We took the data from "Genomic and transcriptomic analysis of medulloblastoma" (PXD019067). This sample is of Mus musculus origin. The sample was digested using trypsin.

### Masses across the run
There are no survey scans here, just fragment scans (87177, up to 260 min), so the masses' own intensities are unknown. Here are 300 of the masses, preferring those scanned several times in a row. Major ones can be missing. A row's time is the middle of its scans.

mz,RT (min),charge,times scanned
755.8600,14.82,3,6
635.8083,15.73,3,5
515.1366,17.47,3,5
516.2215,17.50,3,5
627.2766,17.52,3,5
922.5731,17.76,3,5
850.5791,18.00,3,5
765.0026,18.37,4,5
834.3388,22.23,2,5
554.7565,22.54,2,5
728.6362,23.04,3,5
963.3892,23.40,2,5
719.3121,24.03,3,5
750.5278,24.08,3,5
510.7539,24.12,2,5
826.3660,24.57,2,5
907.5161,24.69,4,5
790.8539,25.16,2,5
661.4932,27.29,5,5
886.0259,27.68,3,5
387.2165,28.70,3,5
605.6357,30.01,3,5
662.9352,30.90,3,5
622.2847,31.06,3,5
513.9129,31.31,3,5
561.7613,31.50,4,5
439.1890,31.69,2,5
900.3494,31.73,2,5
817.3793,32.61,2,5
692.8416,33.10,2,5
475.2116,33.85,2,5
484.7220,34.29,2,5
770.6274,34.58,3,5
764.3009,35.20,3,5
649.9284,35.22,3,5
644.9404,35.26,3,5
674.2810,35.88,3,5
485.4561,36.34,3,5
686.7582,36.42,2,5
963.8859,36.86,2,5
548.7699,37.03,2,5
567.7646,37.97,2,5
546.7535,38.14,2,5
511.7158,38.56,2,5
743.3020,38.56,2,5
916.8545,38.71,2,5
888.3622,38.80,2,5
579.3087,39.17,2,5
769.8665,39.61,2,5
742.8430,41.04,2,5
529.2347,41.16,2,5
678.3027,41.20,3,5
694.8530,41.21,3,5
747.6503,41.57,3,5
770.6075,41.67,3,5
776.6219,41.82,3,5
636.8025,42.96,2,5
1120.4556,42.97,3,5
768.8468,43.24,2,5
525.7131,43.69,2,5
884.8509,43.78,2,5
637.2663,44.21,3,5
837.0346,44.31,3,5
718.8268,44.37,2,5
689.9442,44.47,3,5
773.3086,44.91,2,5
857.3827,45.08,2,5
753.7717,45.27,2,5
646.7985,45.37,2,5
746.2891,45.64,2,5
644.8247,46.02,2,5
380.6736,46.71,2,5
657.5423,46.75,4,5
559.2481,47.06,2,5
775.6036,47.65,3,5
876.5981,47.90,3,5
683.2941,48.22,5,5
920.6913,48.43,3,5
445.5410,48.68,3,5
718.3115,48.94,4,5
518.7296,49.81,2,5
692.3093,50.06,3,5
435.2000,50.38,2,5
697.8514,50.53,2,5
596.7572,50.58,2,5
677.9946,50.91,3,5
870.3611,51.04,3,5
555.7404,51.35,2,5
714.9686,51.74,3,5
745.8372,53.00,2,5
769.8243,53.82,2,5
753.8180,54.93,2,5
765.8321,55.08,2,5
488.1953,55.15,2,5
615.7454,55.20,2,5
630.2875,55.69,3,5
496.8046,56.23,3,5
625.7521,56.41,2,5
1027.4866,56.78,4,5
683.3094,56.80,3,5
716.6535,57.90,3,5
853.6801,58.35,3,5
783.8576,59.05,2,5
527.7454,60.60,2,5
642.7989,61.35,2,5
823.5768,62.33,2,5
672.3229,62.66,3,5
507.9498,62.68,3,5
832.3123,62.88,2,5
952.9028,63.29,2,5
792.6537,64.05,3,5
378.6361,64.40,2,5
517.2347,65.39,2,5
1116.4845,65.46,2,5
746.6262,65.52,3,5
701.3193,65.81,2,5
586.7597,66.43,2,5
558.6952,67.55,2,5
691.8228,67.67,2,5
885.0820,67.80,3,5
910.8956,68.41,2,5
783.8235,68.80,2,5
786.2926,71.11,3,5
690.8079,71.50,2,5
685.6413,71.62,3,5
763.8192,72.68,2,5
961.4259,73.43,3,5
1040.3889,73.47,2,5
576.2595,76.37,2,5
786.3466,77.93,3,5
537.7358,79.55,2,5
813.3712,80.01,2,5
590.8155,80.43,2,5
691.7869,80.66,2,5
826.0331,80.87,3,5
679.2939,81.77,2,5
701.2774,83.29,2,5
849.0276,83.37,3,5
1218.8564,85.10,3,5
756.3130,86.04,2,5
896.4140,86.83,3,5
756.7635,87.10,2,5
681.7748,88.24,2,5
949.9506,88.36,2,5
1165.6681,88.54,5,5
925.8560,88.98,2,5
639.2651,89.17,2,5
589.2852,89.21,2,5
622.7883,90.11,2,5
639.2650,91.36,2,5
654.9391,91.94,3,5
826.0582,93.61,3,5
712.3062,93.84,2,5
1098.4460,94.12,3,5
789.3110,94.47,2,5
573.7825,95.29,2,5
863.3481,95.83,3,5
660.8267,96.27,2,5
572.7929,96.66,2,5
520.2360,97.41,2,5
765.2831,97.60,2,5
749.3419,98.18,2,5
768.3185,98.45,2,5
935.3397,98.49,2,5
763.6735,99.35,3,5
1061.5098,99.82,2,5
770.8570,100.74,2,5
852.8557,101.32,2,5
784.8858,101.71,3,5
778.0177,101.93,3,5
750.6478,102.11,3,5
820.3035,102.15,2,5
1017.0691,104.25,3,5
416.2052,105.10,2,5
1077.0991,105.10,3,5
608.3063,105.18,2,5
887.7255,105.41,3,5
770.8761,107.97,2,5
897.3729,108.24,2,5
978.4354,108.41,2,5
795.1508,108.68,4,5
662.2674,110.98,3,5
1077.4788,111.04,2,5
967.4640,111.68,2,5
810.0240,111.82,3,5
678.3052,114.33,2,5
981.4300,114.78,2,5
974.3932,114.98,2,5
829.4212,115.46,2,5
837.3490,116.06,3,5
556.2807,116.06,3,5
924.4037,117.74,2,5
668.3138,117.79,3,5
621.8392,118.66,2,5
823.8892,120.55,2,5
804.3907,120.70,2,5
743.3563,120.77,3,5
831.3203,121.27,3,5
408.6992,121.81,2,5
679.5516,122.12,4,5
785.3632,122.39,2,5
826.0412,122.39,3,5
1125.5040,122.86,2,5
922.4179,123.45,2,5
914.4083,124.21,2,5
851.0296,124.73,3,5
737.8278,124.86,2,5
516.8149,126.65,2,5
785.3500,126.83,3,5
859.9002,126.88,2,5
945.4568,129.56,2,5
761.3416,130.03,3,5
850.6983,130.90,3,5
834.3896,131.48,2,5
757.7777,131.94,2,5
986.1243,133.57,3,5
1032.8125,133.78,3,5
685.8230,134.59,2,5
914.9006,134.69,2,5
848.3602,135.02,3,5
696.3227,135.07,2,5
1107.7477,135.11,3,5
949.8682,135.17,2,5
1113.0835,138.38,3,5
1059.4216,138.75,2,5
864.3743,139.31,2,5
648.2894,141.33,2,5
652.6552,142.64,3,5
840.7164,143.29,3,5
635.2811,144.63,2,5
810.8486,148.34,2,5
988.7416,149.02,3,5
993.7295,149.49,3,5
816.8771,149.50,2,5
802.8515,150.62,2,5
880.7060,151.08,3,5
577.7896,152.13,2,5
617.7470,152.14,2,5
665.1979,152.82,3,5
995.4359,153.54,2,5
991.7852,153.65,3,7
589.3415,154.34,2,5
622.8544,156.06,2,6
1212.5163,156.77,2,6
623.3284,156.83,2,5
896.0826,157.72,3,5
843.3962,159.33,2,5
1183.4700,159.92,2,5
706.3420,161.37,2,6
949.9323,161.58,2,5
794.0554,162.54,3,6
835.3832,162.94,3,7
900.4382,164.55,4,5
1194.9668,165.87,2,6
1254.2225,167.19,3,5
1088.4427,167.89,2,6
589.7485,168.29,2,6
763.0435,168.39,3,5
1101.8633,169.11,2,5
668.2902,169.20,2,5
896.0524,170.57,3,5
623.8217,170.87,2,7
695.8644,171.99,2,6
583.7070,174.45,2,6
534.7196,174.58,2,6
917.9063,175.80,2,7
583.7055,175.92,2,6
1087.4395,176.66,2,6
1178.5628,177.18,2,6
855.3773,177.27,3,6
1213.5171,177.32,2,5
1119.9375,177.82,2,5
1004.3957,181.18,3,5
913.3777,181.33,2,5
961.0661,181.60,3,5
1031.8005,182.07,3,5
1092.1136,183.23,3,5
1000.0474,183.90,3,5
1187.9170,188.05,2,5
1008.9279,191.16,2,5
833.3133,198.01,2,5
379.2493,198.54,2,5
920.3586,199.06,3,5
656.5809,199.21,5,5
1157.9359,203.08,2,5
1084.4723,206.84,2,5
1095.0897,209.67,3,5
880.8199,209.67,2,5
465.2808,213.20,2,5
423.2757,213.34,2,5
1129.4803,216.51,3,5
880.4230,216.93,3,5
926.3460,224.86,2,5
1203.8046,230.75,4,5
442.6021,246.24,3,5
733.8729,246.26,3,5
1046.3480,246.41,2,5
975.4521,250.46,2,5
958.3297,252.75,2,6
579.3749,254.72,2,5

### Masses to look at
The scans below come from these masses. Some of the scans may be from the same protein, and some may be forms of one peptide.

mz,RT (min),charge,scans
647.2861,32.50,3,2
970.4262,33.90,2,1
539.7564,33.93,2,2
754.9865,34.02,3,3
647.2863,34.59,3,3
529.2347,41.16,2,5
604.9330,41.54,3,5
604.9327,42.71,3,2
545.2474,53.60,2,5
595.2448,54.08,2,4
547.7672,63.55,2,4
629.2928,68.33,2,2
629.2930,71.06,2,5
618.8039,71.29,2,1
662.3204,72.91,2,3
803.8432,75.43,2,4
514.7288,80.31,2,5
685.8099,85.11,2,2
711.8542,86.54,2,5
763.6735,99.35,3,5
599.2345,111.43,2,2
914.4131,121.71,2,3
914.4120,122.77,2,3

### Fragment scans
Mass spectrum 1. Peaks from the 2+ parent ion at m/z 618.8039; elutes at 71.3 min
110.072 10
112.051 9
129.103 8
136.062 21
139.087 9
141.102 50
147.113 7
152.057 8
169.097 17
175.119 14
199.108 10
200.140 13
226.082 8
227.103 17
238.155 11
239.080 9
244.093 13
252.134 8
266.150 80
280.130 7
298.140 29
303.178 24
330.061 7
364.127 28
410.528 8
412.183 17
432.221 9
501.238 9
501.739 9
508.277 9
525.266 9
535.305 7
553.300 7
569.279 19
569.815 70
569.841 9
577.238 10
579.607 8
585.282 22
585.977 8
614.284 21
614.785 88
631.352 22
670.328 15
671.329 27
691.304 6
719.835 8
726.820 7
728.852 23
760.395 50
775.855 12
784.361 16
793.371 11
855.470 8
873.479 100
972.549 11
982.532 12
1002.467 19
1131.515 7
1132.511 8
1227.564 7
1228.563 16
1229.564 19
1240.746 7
Putative peptide: S(ph)PVLETVQQR 0.99
From: Serine/arginine repetitive matrix protein 2 (Srrm2, Q8BTI8)
Fragment assignments:
- y1, 175.119
- y2, 303.178
- y5, 631.352
- y6, 760.395
- y7, 873.479
- y8, 972.549
- y9(2+), 535.305
- b3, 364.127
- y7-H2O, 855.470
- b3-H3PO4, 266.150
- b5-H3PO4, 508.277
- parent-H3PO4(2+), 569.815

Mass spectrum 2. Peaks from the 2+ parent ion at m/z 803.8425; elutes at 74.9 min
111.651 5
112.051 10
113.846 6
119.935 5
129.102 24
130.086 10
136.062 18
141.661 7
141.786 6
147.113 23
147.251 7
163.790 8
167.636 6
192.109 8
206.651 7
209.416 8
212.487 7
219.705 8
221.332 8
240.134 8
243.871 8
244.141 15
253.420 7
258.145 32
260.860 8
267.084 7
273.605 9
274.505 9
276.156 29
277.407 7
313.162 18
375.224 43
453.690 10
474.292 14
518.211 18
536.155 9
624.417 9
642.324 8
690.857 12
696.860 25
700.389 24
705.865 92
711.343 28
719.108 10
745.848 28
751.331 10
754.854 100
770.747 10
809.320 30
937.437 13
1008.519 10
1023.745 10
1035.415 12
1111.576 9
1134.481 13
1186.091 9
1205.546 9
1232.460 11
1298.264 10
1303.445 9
Putative peptide: RSS(ph)SELS(ph)PEVVEK 0.75; alternatively RSSS(ph)ELS(ph)PEVVEK 0.15; alternatively RS(ph)SSELS(ph)PEVVEK 0.05
Same sequence; the site is what is uncertain.
From: Serine/arginine repetitive matrix protein 2 (Srrm2, Q8BTI8)
Fragment assignments for the leading candidate:
- y1, 147.113
- y2, 276.156
- y3, 375.224
- y4, 474.292
- y6, 700.389
- b2, 244.141
- b10, 1232.460
- y1-H2O, 129.102
- y1-NH3, 130.086
- y2-H2O, 258.145
- b3-H3PO4, 313.162
- b6-H3PO4, 642.324
- b7-H3PO4, 809.320
- b8-H3PO4(2+), 453.690
- b9-H3PO4, 1035.415
- b9-H3PO4(2+), 518.211
- b10-H3PO4, 1134.481
- parent-H3PO4(2+), 754.854

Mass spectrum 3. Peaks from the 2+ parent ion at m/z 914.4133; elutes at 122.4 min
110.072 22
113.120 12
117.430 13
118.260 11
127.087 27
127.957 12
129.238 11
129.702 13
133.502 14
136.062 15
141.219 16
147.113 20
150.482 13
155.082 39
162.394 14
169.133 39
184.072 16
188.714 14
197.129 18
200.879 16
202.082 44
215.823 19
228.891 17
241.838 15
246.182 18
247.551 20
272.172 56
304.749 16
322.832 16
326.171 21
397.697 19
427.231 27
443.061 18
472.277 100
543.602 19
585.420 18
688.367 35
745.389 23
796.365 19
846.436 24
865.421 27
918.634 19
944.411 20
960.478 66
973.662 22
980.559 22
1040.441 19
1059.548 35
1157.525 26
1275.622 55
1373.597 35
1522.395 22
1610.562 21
Putative peptide: NSGPVSEVNTGFS(ph)PEVK 0.99
From: Serine/arginine repetitive matrix protein 2 (Srrm2, Q8BTI8)
Fragment assignments:
- y1, 147.113
- y2, 246.182
- y4, 472.277
- y8, 944.411
- y10, 1157.525
- y12, 1373.597
- b2, 202.082
- y6-H3PO4, 688.367
- y7-H3PO4, 745.389
- y8-H3PO4, 846.436
- y9-H3PO4, 960.478
- y9-H2O, 1040.441
- y10-H3PO4, 1059.548
- y12-H3PO4, 1275.622
- b2-H2O, 184.072
- parent-H3PO4(2+), 865.421
- internal GP-CO, 127.087
- internal GP, 155.082
- internal PV-CO, 169.133
- internal PV, 197.129
- internal PEV, 326.171

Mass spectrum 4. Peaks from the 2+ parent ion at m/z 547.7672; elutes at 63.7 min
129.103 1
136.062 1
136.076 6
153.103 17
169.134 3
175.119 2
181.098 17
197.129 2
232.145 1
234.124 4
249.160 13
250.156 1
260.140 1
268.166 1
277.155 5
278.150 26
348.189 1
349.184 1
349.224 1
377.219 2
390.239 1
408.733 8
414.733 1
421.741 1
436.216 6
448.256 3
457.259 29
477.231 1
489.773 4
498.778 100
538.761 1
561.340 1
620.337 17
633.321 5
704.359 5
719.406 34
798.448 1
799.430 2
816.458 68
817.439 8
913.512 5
Putative peptide: T(ph)PPVALSSSR 0.99
From: Serine/arginine repetitive matrix protein 2 (Srrm2, Q8BTI8)
Fragment assignments:
- y1, 175.119
- y3, 349.184
- y4, 436.216
- y6, 620.337
- y7, 719.406
- y8, 816.458
- y8(2+), 408.733
- y9, 913.512
- y9(2+), 457.259
- y8-H2O, 798.448
- y8-NH3, 799.430
- b2-H3PO4, 181.098
- b3-H3PO4, 278.150
- b4-H3PO4, 377.219
- b5-H3PO4, 448.256
- b6-H3PO4, 561.340
- parent-H3PO4(2+), 498.778
- parent-H2O(2+), 538.761
- internal PV-CO, 169.134
- internal PV, 197.129
- internal PVA, 268.166

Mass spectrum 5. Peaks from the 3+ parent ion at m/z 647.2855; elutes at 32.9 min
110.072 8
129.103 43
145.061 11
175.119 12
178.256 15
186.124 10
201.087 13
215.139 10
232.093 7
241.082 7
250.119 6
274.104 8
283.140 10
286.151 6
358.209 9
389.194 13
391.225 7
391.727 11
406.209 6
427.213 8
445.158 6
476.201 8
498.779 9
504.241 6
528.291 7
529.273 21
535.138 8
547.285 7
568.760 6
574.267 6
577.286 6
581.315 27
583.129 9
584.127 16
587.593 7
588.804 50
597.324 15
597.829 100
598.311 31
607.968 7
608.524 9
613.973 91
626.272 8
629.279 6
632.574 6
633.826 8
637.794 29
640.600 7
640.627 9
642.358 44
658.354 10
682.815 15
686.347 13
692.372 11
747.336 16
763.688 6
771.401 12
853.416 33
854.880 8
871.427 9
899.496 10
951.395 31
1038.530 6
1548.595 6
Putative peptide: SGSSQELDGKPSAS(ph)PQER 0.90; alternatively SGSSQELDGKPS(ph)ASPQER 0.10
Same sequence; the site is what is uncertain.
From: Serine/arginine repetitive matrix protein 2 (Srrm2, Q8BTI8)
Fragment assignments for the leading candidate:
- y1, 175.119
- y4, 529.273
- y8, 951.395
- y8(2+), 476.201
- y10(2+), 568.760
- y11(2+), 626.272
- y12(2+), 682.815
- y13(2+), 747.336
- y15(2+), 854.880
- b2, 145.061
- b3, 232.093
- y2-H2O, 286.151
- y8-H3PO4, 853.416
- y8-H3PO4(2+), 427.213
- y10-H3PO4, 1038.530
- y11-H3PO4(2+), 577.286
- y12-H3PO4(2+), 633.826

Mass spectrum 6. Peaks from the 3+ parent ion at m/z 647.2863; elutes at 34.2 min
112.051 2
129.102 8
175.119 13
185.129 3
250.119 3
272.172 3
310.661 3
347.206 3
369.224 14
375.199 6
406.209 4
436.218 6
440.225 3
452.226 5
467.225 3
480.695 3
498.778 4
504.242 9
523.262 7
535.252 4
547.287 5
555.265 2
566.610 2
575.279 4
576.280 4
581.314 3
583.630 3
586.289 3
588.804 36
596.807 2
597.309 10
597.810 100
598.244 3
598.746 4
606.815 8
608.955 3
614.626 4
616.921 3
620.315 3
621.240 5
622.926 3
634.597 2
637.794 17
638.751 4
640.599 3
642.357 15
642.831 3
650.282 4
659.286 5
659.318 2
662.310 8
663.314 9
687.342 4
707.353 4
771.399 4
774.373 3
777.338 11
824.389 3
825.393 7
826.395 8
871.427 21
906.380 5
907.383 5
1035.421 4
Putative peptide: SGSS(ph)QELDGKPSASPQER 0.40; alternatively SGS(ph)SQELDGKPSASPQER 0.30; alternatively S(ph)GSSQELDGKPSASPQER 0.20
Same sequence; the site is what is uncertain.
From: Serine/arginine repetitive matrix protein 2 (Srrm2, Q8BTI8)
Fragment assignments for the leading candidate:
- y1, 175.119
- y6, 687.342
- y7, 774.373
- y8, 871.427
- y8(2+), 436.218
- y11(2+), 586.289
- y12(2+), 642.831
- y13(2+), 707.353
- parent-H3PO4(3+), 614.626

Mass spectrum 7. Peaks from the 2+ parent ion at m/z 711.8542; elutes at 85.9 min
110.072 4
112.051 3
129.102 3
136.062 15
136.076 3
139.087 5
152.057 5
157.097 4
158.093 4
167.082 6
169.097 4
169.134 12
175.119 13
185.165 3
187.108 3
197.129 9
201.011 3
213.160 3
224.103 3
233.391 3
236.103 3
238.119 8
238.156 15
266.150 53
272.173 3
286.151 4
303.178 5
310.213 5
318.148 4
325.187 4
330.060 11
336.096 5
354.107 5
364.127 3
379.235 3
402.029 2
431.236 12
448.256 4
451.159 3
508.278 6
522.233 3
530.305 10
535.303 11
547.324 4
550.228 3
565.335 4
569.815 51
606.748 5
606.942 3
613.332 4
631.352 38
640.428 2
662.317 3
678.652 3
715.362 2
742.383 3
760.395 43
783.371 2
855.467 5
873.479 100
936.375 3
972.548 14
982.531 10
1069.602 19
Compared with scan 1, the neutral mass is about 186.10 Da heavier. Shared peaks include scan 1's y1, y2, y5, y6, y7, y8 and y9(2+). Moved by the same mass: that scan's b3 to 550.228 (b5 here).
Putative peptide: VSS(ph)PVLETVQQR 0.99
From: Serine/arginine repetitive matrix protein 2 (Srrm2, Q8BTI8)
Fragment assignments:
- y1, 175.119
- y2, 303.178
- y3, 431.236
- y4, 530.305
- y5, 631.352
- y6, 760.395
- y7, 873.479
- y8, 972.548
- y9, 1069.602
- y9(2+), 535.303
- y11(2+), 662.317
- b2, 187.108
- b3, 354.107
- b4, 451.159
- b5, 550.228
- y1-NH3, 158.093
- y2-NH3, 286.151
- y6-H2O, 742.383
- y7-H2O, 855.467
- y10-H3PO4(2+), 569.815
- b2-H2O, 169.097
- b3-H2O, 336.096
- b6-H3PO4, 565.335
- a5, 522.233
- internal PV-CO, 169.134
- internal VL-CO, 185.165
- internal PV, 197.129
- internal VL, 213.160
- internal PVL, 310.213
- internal S(ph)PV, 364.127

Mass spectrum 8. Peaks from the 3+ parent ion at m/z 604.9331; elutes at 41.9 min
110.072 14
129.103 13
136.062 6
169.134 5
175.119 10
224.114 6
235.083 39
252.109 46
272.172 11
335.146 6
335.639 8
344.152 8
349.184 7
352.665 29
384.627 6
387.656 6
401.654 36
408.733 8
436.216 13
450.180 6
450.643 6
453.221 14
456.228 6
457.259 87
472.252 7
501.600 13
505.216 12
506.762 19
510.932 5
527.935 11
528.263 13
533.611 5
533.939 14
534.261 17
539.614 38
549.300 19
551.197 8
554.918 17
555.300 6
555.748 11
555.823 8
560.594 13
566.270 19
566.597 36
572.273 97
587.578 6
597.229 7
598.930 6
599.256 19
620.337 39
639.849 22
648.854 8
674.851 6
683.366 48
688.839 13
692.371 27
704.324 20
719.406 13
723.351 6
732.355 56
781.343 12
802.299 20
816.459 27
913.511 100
Against scan 4, the neutral mass is about 718.26 Da heavier. Shared peaks include scan 4's y3, y4, y6, y7, y8, y8(2+), y9 and y9(2+).
Putative peptide: NHS(ph)GS(ph)RTPPVALSSSR 0.55; alternatively NHSGS(ph)RT(ph)PPVALSSSR 0.25; alternatively NHS(ph)GSRT(ph)PPVALSSSR 0.20
Same sequence; the site is what is uncertain.
From: Serine/arginine repetitive matrix protein 2 (Srrm2, Q8BTI8)
Fragment assignments for the leading candidate:
- y1, 175.119
- y3, 349.184
- y4, 436.216
- y5, 549.300
- y6, 620.337
- y7, 719.406
- y8, 816.459
- y8(2+), 408.733
- y9, 913.511
- y9(2+), 457.259
- y14(2+), 781.343
- b2, 252.109
- b7(2+), 450.643
- b10(2+), 597.229
- y13-H3PO4(2+), 648.854
- y13-H2O(2+), 688.839
- y14-H3PO4(2+), 732.355
- b2-NH3, 235.083
- b7-H3PO4, 802.299
- b7-H3PO4(2+), 401.654
- b8-H3PO4(2+), 450.180
- a2, 224.114
- parent-H3PO4(3+), 572.273
- parent-H2O(3+), 598.930
- parent-NH3(3+), 599.256
- imm. H, 110.072

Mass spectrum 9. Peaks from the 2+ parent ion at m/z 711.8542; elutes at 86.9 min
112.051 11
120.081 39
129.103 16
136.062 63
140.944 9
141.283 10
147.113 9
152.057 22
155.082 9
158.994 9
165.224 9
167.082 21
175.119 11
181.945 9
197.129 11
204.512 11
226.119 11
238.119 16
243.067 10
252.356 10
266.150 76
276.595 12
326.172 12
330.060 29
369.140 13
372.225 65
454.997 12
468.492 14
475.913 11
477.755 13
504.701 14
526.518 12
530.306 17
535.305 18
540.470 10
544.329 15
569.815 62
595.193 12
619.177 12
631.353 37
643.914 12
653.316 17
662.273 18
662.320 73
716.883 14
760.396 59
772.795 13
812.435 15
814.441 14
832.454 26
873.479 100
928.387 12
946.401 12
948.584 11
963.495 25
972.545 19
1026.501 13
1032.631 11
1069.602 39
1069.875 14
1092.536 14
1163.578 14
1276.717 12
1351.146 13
The same precursor as scan 7. The peaks in common include that scan's y4, y5, y6, y7, y8, y9, y9(2+) and y11(2+).
Putative peptide: VSS(ph)PVLETVQQR 0.98
From: Serine/arginine repetitive matrix protein 2 (Srrm2, Q8BTI8)
Fragment assignments:
- y1, 175.119
- y4, 530.306
- y5, 631.353
- y6, 760.396
- y7, 873.479
- y8, 972.545
- y9, 1069.602
- y9(2+), 535.305
- y11(2+), 662.320
- y10-H3PO4(2+), 569.815
- y11-H2O(2+), 653.316

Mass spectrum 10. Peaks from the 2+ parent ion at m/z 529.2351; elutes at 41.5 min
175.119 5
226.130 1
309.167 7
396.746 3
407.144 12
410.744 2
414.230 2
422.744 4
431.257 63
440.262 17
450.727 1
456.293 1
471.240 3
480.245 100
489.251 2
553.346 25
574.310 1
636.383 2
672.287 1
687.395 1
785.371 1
Putative peptide: S(ph)RT(ph)PPAIR 0.99
From: Serine/arginine repetitive matrix protein 2 (Srrm2, Q8BTI8)
Fragment assignments:
- y1, 175.119
- y4, 456.293
- y5, 553.346
- y6-H3PO4, 636.383
- y7-H3PO4(2+), 396.746
- b2-H3PO4, 226.130
- b3-H3PO4, 407.144
- b6-H3PO4, 672.287
- b7-H3PO4, 785.371
- parent-H3PO4(2+), 480.245

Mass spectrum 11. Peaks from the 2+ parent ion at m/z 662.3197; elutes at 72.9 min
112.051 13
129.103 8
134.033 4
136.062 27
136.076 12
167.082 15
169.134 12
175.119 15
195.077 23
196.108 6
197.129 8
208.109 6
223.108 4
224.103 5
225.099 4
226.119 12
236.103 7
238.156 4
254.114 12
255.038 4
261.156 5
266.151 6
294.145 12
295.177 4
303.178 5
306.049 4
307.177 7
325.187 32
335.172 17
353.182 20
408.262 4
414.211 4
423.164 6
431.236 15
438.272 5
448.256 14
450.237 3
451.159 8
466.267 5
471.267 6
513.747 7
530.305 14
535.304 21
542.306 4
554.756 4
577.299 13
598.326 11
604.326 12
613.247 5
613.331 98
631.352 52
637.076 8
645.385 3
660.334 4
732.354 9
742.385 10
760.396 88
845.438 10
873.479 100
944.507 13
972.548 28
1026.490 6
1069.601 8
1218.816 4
Relative to scan 1, this peptide measures about 87.03 Da heavier. The peaks in common include scan 1's y1, y2, y5, y6, y7, y8 and y9(2+). Moved by the same mass: that scan's b3 to 451.159 (b4 here).
Putative peptide: SS(ph)PVLETVQQR 0.90; alternatively S(ph)SPVLETVQQR 0.10
Same sequence; the site is what is uncertain.
From: Serine/arginine repetitive matrix protein 2 (Srrm2, Q8BTI8)
Fragment assignments for the leading candidate:
- y1, 175.119
- y2, 303.178
- y3, 431.236
- y4, 530.305
- y5, 631.352
- y6, 760.396
- y7, 873.479
- y8, 972.548
- y9, 1069.601
- y9(2+), 535.304
- b2, 255.038
- b4, 451.159
- y3-NH3, 414.211
- y5-H2O(2+), 307.177
- y6-H2O, 742.385
- b3-H3PO4, 254.114
- b4-H3PO4, 353.182
- b5-H3PO4, 466.267
- a4, 423.164
- parent-H3PO4(2+), 613.331
- internal PV-CO, 169.134
- internal PV, 197.129

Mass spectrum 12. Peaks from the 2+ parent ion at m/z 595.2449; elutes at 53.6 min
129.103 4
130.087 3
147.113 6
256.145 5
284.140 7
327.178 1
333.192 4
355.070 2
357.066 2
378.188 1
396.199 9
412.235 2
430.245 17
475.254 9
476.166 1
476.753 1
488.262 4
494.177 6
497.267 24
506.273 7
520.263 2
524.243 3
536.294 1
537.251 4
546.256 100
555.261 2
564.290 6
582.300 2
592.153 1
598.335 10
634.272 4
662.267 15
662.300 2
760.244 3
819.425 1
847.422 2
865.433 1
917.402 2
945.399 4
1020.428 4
Putative peptide: S(ph)RTS(ph)PAPWK 0.85; alternatively SRT(ph)S(ph)PAPWK 0.15
Same sequence; the site is what is uncertain.
From: Serine/arginine repetitive matrix protein 2 (Srrm2, Q8BTI8)
Fragment assignments for the leading candidate:
- y1, 147.113
- y2, 333.192
- y3, 430.245
- y5, 598.335
- b4, 592.153
- b6, 760.244
- y1-H2O, 129.103
- y1-NH3, 130.087
- y3-H2O, 412.235
- b3-H3PO4, 327.178
- b4-H3PO4, 494.177
- b6-H3PO4, 662.267
- b8-H3PO4, 945.399
- parent-H3PO4(2+), 546.256
- internal PW-CO, 256.145
- internal PW, 284.140

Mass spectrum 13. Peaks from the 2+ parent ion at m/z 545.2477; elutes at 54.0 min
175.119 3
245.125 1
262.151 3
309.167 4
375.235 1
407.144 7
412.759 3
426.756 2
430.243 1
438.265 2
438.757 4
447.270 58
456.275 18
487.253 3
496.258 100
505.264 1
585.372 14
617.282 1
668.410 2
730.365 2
Putative peptide: S(ph)RT(ph)PLISR 0.99
From: Serine/arginine repetitive matrix protein 2 (Srrm2, Q8BTI8)
Fragment assignments:
- y1, 175.119
- y2, 262.151
- y3, 375.235
- y5, 585.372
- y2-NH3, 245.125
- y6-H3PO4, 668.410
- y7-H3PO4(2+), 412.759
- b3-H3PO4, 407.144
- b5-H3PO4, 617.282
- b6-H3PO4, 730.365
- parent-H3PO4(2+), 496.258

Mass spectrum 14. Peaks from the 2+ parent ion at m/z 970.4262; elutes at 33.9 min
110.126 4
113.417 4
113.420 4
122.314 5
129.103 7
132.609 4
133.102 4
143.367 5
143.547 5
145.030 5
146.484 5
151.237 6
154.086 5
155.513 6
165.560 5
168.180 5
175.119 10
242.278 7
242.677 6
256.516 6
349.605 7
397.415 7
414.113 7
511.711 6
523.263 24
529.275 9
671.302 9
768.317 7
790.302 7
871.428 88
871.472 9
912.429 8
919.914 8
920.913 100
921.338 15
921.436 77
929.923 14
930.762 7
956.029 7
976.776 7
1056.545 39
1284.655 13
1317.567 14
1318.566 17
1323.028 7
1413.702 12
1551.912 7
Putative peptide: S(ph)GSSQELDGKPSASPQER 0.70; alternatively SGS(ph)SQELDGKPSASPQER 0.10; alternatively SGSS(ph)QELDGKPSASPQER 0.10
Same sequence; the site is what is uncertain.
From: Serine/arginine repetitive matrix protein 2 (Srrm2, Q8BTI8)
Fragment assignments for the leading candidate:
- y1, 175.119
- y4, 529.275
- y8, 871.428
- y10, 1056.545
- y12, 1284.655
- y13, 1413.702
- b7-H3PO4, 671.302
- parent-H3PO4(2+), 921.436

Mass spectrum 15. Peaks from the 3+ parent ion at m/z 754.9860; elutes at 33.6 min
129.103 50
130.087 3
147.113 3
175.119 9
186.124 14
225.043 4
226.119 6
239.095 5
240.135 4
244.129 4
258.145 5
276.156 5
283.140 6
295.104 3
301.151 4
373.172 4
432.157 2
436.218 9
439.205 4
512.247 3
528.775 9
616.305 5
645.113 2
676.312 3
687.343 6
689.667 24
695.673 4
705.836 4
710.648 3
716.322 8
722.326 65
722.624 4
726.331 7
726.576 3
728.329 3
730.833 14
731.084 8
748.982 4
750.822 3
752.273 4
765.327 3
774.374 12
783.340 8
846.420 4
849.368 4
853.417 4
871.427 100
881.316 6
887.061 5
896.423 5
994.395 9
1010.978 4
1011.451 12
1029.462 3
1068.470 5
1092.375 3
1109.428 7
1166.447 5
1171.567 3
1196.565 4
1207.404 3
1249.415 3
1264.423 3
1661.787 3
Putative peptide: S(ph)RSGS(ph)SQELDGKPSASPQER 0.25; alternatively S(ph)RSGSS(ph)QELDGKPSASPQER 0.25; alternatively S(ph)RS(ph)GSSQELDGKPSASPQER 0.20; alternatively SRSGS(ph)S(ph)QELDGKPSASPQER 0.10
Same sequence; the site is what is uncertain.
From: Serine/arginine repetitive matrix protein 2 (Srrm2, Q8BTI8), if the peptide is right
Fragment assignments for the leading candidate:
- y1, 175.119
- y5, 616.305
- y6, 687.343
- y7, 774.374
- y8, 871.427
- y8(2+), 436.218
- y10(2+), 528.775
- y11, 1171.567
- b9, 1092.375
- b10, 1207.404
- b11, 1264.423
- y4-NH3, 512.247
- y8-H2O, 853.417
- b7-H3PO4, 752.273
- b8-H3PO4, 881.316
- b9-H3PO4, 994.395
- b10-H3PO4, 1109.428
- b11-H3PO4, 1166.447
- parent-H3PO4(3+), 722.326
- parent-H2O(3+), 748.982
- internal GK, 186.124
- internal PQ, 226.119
- internal DGK, 301.151

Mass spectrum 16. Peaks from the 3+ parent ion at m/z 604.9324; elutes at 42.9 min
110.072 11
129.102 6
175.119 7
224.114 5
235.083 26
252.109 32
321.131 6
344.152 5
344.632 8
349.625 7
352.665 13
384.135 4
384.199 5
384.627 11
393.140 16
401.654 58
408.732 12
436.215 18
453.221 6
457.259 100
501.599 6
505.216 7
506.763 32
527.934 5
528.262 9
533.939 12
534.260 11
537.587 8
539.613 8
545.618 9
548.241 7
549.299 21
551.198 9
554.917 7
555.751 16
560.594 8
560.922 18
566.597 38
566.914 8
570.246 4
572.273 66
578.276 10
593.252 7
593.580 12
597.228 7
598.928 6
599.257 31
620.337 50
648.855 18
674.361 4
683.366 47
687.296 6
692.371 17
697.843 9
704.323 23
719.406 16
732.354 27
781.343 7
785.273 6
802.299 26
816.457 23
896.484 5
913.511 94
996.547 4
Against scan 4, this peptide measures about 718.26 Da heavier. Shared peaks include scan 4's y1, y4, y6, y7, y8, y8(2+), y9 and y9(2+).
Putative peptide: NHS(ph)GS(ph)RTPPVALSSSR 0.50; alternatively NHS(ph)GSRT(ph)PPVALSSSR 0.45
Same sequence; the site is what is uncertain.
From: Serine/arginine repetitive matrix protein 2 (Srrm2, Q8BTI8)
Fragment assignments for the leading candidate:
- y1, 175.119
- y4, 436.215
- y5, 549.299
- y6, 620.337
- y7, 719.406
- y8, 816.457
- y8(2+), 408.732
- y9, 913.511
- y9(2+), 457.259
- y13(2+), 697.843
- y14(2+), 781.343
- y15(3+), 566.914
- b2, 252.109
- b10(2+), 597.228
- y9-NH3, 896.484
- y10-H2O, 996.547
- y13-H3PO4(2+), 648.855
- y14-H3PO4(2+), 732.354
- b2-NH3, 235.083
- b3-H3PO4, 321.131
- b7-H3PO4, 802.299
- b7-H3PO4(2+), 401.654
- b10-H3PO4(2+), 548.241
- a2, 224.114
- parent-H3PO4(3+), 572.273
- parent-H2O(3+), 598.928
- parent-NH3(3+), 599.257
- imm. H, 110.072

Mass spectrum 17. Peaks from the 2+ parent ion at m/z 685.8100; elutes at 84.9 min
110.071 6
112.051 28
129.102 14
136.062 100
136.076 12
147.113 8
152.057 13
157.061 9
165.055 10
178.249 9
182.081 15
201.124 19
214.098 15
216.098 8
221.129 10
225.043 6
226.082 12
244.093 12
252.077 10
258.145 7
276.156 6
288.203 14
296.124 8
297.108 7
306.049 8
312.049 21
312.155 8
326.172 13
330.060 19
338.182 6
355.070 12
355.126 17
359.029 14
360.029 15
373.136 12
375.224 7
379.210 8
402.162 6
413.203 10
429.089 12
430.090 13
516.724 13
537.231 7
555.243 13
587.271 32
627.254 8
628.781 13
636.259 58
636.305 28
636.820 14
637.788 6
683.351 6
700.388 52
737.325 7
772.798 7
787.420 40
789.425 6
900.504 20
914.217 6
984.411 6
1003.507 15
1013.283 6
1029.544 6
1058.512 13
Putative peptide: S(ph)SSELSPEVVEK 0.55; alternatively SS(ph)SELSPEVVEK 0.35; alternatively SSS(ph)ELSPEVVEK 0.10
Same sequence; the site is what is uncertain.
From: Serine/arginine repetitive matrix protein 2 (Srrm2, Q8BTI8)
Fragment assignments for the leading candidate:
- y1, 147.113
- y2, 276.156
- y3, 375.224
- y6, 700.388
- y7, 787.420
- y8, 900.504
- y9, 1029.544
- y1-H2O, 129.102
- y2-H2O, 258.145
- b2-H3PO4, 157.061
- b3-H3PO4, 244.093
- b4-H3PO4, 373.136
- parent-H3PO4(2+), 636.820
- internal PEV, 326.172
- internal SPEV, 413.203

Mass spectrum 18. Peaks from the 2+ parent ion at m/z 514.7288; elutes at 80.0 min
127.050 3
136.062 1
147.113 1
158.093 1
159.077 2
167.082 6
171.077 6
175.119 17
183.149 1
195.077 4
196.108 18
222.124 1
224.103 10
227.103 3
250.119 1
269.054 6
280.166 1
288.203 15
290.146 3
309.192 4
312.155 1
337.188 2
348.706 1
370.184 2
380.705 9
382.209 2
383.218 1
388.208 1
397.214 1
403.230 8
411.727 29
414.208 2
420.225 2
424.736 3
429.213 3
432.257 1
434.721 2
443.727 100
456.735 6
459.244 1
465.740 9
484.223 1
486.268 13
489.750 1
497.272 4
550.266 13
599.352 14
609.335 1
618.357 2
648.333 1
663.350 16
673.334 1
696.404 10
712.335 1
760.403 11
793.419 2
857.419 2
Putative peptide: TS(ph)PLM(ox)LDR 0.85; alternatively T(ph)SPLM(ox)LDR 0.15
Same sequence; the site is what is uncertain.
From: Serine/arginine repetitive matrix protein 2 (Srrm2, Q8BTI8)
Fragment assignments for the leading candidate:
- y1, 175.119
- y2, 290.146
- y3, 403.230
- y4, 550.266
- y5, 663.350
- y6, 760.403
- y6(2+), 380.705
- b2, 269.054
- y1-NH3, 158.093
- y4-CH4SO, 486.268
- y5-CH4SO, 599.352
- y6-CH4SO, 696.404
- y6-CH4SO(2+), 348.706
- b2-H3PO4, 171.077
- parent-H3PO4(2+), 465.740

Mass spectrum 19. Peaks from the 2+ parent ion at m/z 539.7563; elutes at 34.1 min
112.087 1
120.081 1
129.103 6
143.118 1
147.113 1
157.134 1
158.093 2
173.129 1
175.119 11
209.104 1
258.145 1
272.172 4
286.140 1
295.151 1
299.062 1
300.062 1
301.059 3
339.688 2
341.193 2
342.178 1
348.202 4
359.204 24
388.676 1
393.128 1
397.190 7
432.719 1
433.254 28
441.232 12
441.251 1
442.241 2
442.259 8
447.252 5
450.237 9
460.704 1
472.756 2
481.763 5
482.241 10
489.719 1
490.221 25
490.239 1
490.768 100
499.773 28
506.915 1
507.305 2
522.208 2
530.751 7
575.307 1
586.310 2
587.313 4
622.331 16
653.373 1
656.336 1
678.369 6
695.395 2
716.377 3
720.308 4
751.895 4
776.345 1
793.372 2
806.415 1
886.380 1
Putative peptide: DGLPRT(ph)PSR 0.99
From: Serine/arginine repetitive matrix protein 2 (Srrm2, Q8BTI8)
Fragment assignments:
- y1, 175.119
- y3, 359.204
- y6, 793.372
- y6(2+), 397.190
- y8(2+), 482.241
- b3, 286.140
- b6, 720.308
- y1-NH3, 158.093
- y3-H2O, 341.193
- y3-NH3, 342.178
- y4-H3PO4, 442.241
- y4-H2O, 522.208
- y6-H3PO4, 695.395
- y6-NH3, 776.345
- y6-H3PO4(2+), 348.202
- y6-NH3(2+), 388.676
- y8-H3PO4(2+), 433.254
- b6-H3PO4, 622.331
- b8-H3PO4, 806.415
- b8-H2O, 886.380
- a3, 258.145
- parent-H3PO4(2+), 490.768
- parent-H2O(2+), 530.751
- imm. R-NH3, 112.087

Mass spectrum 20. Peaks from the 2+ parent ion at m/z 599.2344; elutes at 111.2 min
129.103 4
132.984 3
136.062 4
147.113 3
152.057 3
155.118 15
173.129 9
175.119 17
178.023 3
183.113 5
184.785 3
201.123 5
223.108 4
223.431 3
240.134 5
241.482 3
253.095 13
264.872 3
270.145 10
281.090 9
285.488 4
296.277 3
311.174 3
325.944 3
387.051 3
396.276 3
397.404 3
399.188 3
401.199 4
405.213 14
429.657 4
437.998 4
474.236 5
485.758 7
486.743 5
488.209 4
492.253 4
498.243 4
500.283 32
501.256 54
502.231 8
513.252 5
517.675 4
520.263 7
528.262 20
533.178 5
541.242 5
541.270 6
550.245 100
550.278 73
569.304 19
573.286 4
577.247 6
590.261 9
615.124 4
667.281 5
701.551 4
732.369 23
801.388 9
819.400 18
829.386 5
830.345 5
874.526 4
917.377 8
Putative peptide: S(ph)LSYS(ph)PVER 0.99
From: Serine/arginine repetitive matrix protein 2 (Srrm2, Q8BTI8)
Fragment assignments:
- y1, 175.119
- y4, 500.283
- y5, 667.281
- y6, 830.345
- y7, 917.377
- b2, 281.090
- y5-H3PO4, 569.304
- y6-H3PO4, 732.369
- y7-H3PO4, 819.400
- b2-H3PO4, 183.113
- b3-H3PO4, 270.145
- a2, 253.095
- parent-H3PO4(2+), 550.245
- internal LS-CO, 173.129
- internal LS, 201.123

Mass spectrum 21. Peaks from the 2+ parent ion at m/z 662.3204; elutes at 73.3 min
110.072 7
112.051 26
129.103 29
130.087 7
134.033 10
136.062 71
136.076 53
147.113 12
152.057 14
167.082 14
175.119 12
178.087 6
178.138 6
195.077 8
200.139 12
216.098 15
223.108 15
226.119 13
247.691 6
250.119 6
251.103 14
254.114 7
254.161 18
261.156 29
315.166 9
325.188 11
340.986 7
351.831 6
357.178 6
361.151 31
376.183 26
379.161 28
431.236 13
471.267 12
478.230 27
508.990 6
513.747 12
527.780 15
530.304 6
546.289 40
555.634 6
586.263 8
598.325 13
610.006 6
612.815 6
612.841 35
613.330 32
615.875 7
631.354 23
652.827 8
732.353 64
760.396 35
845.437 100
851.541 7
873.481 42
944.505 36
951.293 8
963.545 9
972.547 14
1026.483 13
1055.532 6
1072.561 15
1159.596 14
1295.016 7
Same precursor as scan 11 and at about the same time. The peaks in common include that scan's y1, y3, y4, y5, y6, y7 and y8.
Putative peptide: SS(ph)PVLETVQQR 0.60; alternatively S(ph)SPVLETVQQR 0.40
Same sequence; the site is what is uncertain.
From: Serine/arginine repetitive matrix protein 2 (Srrm2, Q8BTI8)
Fragment assignments for the leading candidate:
- y1, 175.119
- y3, 431.236
- y4, 530.304
- y5, 631.354
- y6, 760.396
- y7, 873.481
- y8, 972.547
- b3-H3PO4, 254.114
- parent-H3PO4(2+), 613.330

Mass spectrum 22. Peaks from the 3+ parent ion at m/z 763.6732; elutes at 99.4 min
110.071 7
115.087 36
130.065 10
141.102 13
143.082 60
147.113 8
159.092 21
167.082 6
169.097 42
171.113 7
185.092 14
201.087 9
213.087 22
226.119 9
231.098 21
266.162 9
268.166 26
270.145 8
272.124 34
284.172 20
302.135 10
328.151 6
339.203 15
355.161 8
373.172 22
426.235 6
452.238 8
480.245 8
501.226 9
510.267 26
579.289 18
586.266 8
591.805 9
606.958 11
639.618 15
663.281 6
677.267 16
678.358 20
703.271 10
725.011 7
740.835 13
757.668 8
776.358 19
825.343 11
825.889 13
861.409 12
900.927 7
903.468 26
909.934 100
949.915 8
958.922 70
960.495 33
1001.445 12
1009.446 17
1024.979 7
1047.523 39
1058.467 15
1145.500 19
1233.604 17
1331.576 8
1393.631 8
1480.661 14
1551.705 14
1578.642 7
Putative peptide: AAETPAVASC(cam)WSGPQVS(ph)PEHK 0.99
From: Serine/arginine repetitive matrix protein 2 (Srrm2, Q8BTI8)
Fragment assignments:
- y1, 147.113
- y2, 284.172
- y4, 510.267
- y5, 677.267
- y8, 1001.445
- y8(2+), 501.226
- y9, 1058.467
- y10, 1145.500
- y11, 1331.576
- y13, 1578.642
- y14(2+), 825.343
- y17(2+), 958.922
- y18(2+), 1009.446
- b2, 143.082
- b3, 272.124
- b4, 373.172
- y2-H2O, 266.162
- y5-H3PO4, 579.289
- y6-H3PO4, 678.358
- y8-H3PO4, 903.468
- y8-H3PO4(2+), 452.238
- y9-H3PO4, 960.495
- y10-H3PO4, 1047.523
- y11-H3PO4, 1233.604
- y12-H3PO4, 1393.631
- y13-H3PO4, 1480.661
- y13-H3PO4(2+), 740.835
- y14-H3PO4, 1551.705
- y14-H3PO4(2+), 776.358
- y15-H3PO4(2+), 825.889
- y16-H3PO4(2+), 861.409
- y17-H3PO4(2+), 909.934
- y17-H2O(2+), 949.915
- y19-H3PO4(2+), 1024.979
- b4-H2O, 355.161
- a2, 115.087
- parent-H2O(3+), 757.668
- internal PA-CO, 141.102
- internal PA, 169.097
- internal AV, 171.113
- internal AE, 201.087
- internal ET-H2O, 213.087
- internal PQ, 226.119
- internal ET, 231.098
- internal PAV, 268.166
- internal TPA, 270.145
- internal AET, 302.135
- internal ETP, 328.151
- internal PAVA, 339.203
- internal PAVAS, 426.235
- internal PAVASC(cam), 586.266
- imm. H, 110.071
- imm. W, 159.092

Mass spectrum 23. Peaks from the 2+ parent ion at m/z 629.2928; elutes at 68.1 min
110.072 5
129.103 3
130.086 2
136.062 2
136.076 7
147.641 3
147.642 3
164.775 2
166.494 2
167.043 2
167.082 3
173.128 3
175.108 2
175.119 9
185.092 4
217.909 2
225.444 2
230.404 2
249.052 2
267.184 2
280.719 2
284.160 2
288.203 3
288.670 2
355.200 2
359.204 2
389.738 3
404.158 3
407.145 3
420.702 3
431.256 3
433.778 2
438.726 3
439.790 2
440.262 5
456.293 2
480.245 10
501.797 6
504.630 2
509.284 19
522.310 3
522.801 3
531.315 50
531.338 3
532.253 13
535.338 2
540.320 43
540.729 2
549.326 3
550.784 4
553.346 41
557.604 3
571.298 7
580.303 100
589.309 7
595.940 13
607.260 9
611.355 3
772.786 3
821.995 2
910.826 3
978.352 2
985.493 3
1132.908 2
Putative peptide: SLT(ph)RS(ph)PPAIR 0.80; alternatively S(ph)LTRS(ph)PPAIR 0.20
Same sequence; the site is what is uncertain.
From: Serine/arginine repetitive matrix protein 2 (Srrm2, Q8BTI8)
Fragment assignments for the leading candidate:
- y1, 175.119
- y2, 288.203
- y4, 456.293
- y5, 553.346
- y7(2+), 438.726
- y7-H3PO4(2+), 389.738
- y8-H3PO4(2+), 480.245
- b3-H3PO4, 284.160
- b4-H3PO4, 440.262
- b5-H3PO4, 607.260
- b9-H3PO4, 985.493
- a2, 173.128
- parent-H3PO4(2+), 580.303

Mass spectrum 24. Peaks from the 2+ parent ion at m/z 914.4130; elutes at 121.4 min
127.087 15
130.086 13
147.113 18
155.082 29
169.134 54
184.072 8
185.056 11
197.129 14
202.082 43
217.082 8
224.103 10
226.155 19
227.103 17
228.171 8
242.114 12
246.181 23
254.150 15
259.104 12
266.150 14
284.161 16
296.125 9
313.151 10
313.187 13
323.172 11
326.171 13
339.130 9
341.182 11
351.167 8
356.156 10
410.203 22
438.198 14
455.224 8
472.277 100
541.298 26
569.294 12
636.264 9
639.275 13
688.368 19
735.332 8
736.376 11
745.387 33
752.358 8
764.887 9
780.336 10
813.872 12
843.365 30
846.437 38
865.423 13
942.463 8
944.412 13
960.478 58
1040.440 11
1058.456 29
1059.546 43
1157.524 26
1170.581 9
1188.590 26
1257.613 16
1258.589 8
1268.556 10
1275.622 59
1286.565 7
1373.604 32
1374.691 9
The same precursor as scan 3. Shared peaks include that scan's b2, y1, y2, y4, y8, y10 and y12.
Putative peptide: NSGPVSEVNTGFS(ph)PEVK 0.99
From: Serine/arginine repetitive matrix protein 2 (Srrm2, Q8BTI8)
Fragment assignments:
- y1, 147.113
- y2, 246.181
- y4, 472.277
- y5, 639.275
- y7, 843.365
- y8, 944.412
- y9, 1058.456
- y10, 1157.524
- y11, 1286.565
- y12, 1373.604
- y15(2+), 813.872
- b2, 202.082
- b3, 259.104
- b4, 356.156
- b5, 455.224
- y1-NH3, 130.086
- y2-H2O, 228.171
- y5-H3PO4, 541.298
- y6-H3PO4, 688.368
- y7-H3PO4, 745.387
- y8-H3PO4, 846.437
- y9-H3PO4, 960.478
- y9-H2O, 1040.440
- y10-H3PO4, 1059.546
- y11-H3PO4, 1188.590
- y11-H2O, 1268.556
- y12-H3PO4, 1275.622
- y13-H3PO4, 1374.691
- y14-H3PO4(2+), 736.376
- y15-H3PO4(2+), 764.887
- b2-H2O, 184.072
- b2-NH3, 185.056
- b4-NH3, 339.130
- b5-NH3, 438.198
- b8-H2O, 752.358
- parent-H3PO4(2+), 865.423
- internal GP-CO, 127.087
- internal GP, 155.082
- internal PV-CO, 169.134
- internal PV, 197.129
- internal SE, 217.082
- internal SGP-H2O, 224.103
- internal PE, 227.103
- internal SGP, 242.114
- internal GPV, 254.150
- internal PVS-H2O, 266.150
- internal PVS, 284.161
- internal PEV, 326.171
- internal SGPV, 341.182

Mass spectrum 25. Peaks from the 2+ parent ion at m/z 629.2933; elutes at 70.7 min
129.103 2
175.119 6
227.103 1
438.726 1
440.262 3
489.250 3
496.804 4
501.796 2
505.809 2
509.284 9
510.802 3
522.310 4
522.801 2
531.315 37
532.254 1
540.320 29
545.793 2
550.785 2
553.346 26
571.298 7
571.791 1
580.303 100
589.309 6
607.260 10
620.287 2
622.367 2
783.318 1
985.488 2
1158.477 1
Putative peptide: S(ph)LTRS(ph)PPAIR 0.99
From: Serine/arginine repetitive matrix protein 2 (Srrm2, Q8BTI8)
Fragment assignments:
- y1, 175.119
- y5, 553.346
- y7(2+), 438.726
- y8(2+), 489.250
- y9(2+), 545.793
- y6-H3PO4, 622.367
- y9-H3PO4(2+), 496.804
- b4-H3PO4, 440.262
- b5-H3PO4, 607.260
- b9-H3PO4, 985.488
- parent-H3PO4(2+), 580.303
- parent-H2O(2+), 620.287

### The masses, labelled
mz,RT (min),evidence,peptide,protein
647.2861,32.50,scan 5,SGSSQELDGKPSAS(ph)PQER (site uncertain),Srrm2
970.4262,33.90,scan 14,S(ph)GSSQELDGKPSASPQER (site uncertain),Srrm2
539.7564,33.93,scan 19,DGLPRT(ph)PSR,Srrm2
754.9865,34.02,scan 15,S(ph)RSGS(ph)SQELDGKPSASPQER (only a guess),"Srrm2, if the peptide is right"
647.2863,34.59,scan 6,SGSS(ph)QELDGKPSASPQER (site uncertain),Srrm2
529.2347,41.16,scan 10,S(ph)RT(ph)PPAIR,Srrm2
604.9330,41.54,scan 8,NHS(ph)GS(ph)RTPPVALSSSR (site uncertain),Srrm2
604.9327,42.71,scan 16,NHS(ph)GS(ph)RTPPVALSSSR (site uncertain),Srrm2
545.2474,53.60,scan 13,S(ph)RT(ph)PLISR,Srrm2
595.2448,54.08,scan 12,S(ph)RTS(ph)PAPWK (site uncertain),Srrm2
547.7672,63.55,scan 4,T(ph)PPVALSSSR,Srrm2
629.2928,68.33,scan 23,SLT(ph)RS(ph)PPAIR (site uncertain),Srrm2
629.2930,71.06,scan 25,S(ph)LTRS(ph)PPAIR,Srrm2
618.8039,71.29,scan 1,S(ph)PVLETVQQR,Srrm2
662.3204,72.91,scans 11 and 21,SS(ph)PVLETVQQR (site uncertain),Srrm2
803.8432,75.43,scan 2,RSS(ph)SELS(ph)PEVVEK (site uncertain),Srrm2
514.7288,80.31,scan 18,TS(ph)PLM(ox)LDR (site uncertain),Srrm2
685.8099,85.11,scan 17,S(ph)SSELSPEVVEK (site uncertain),Srrm2
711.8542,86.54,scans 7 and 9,VSS(ph)PVLETVQQR,Srrm2
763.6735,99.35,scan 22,AAETPAVASC(cam)WSGPQVS(ph)PEHK,Srrm2
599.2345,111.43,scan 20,S(ph)LSYS(ph)PVER,Srrm2
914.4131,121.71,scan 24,NSGPVSEVNTGFS(ph)PEVK,Srrm2
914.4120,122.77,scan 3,NSGPVSEVNTGFS(ph)PEVK,Srrm2

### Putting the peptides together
- Scans 1, 2, 3, 4, 5, 6, 7, 8, 9, 10, 11, 12, 13, 14, 16, 17, 18, 19, 20, 21, 22, 23, 24 and 25: 17 peptides of Serine/arginine repetitive matrix protein 2 (Srrm2, Q8BTI8). These scans cover residues 1253-1273, 1293-1309, 1337-1349, 1358-1369, 1385-1393, 1495-1512, 1810-1818, 1834-1841, 1972-1979, 2019-2028, 2050-2065, 2350-2357 and 2644-2652 of its 2703 residues. Scan 15 may belong here too.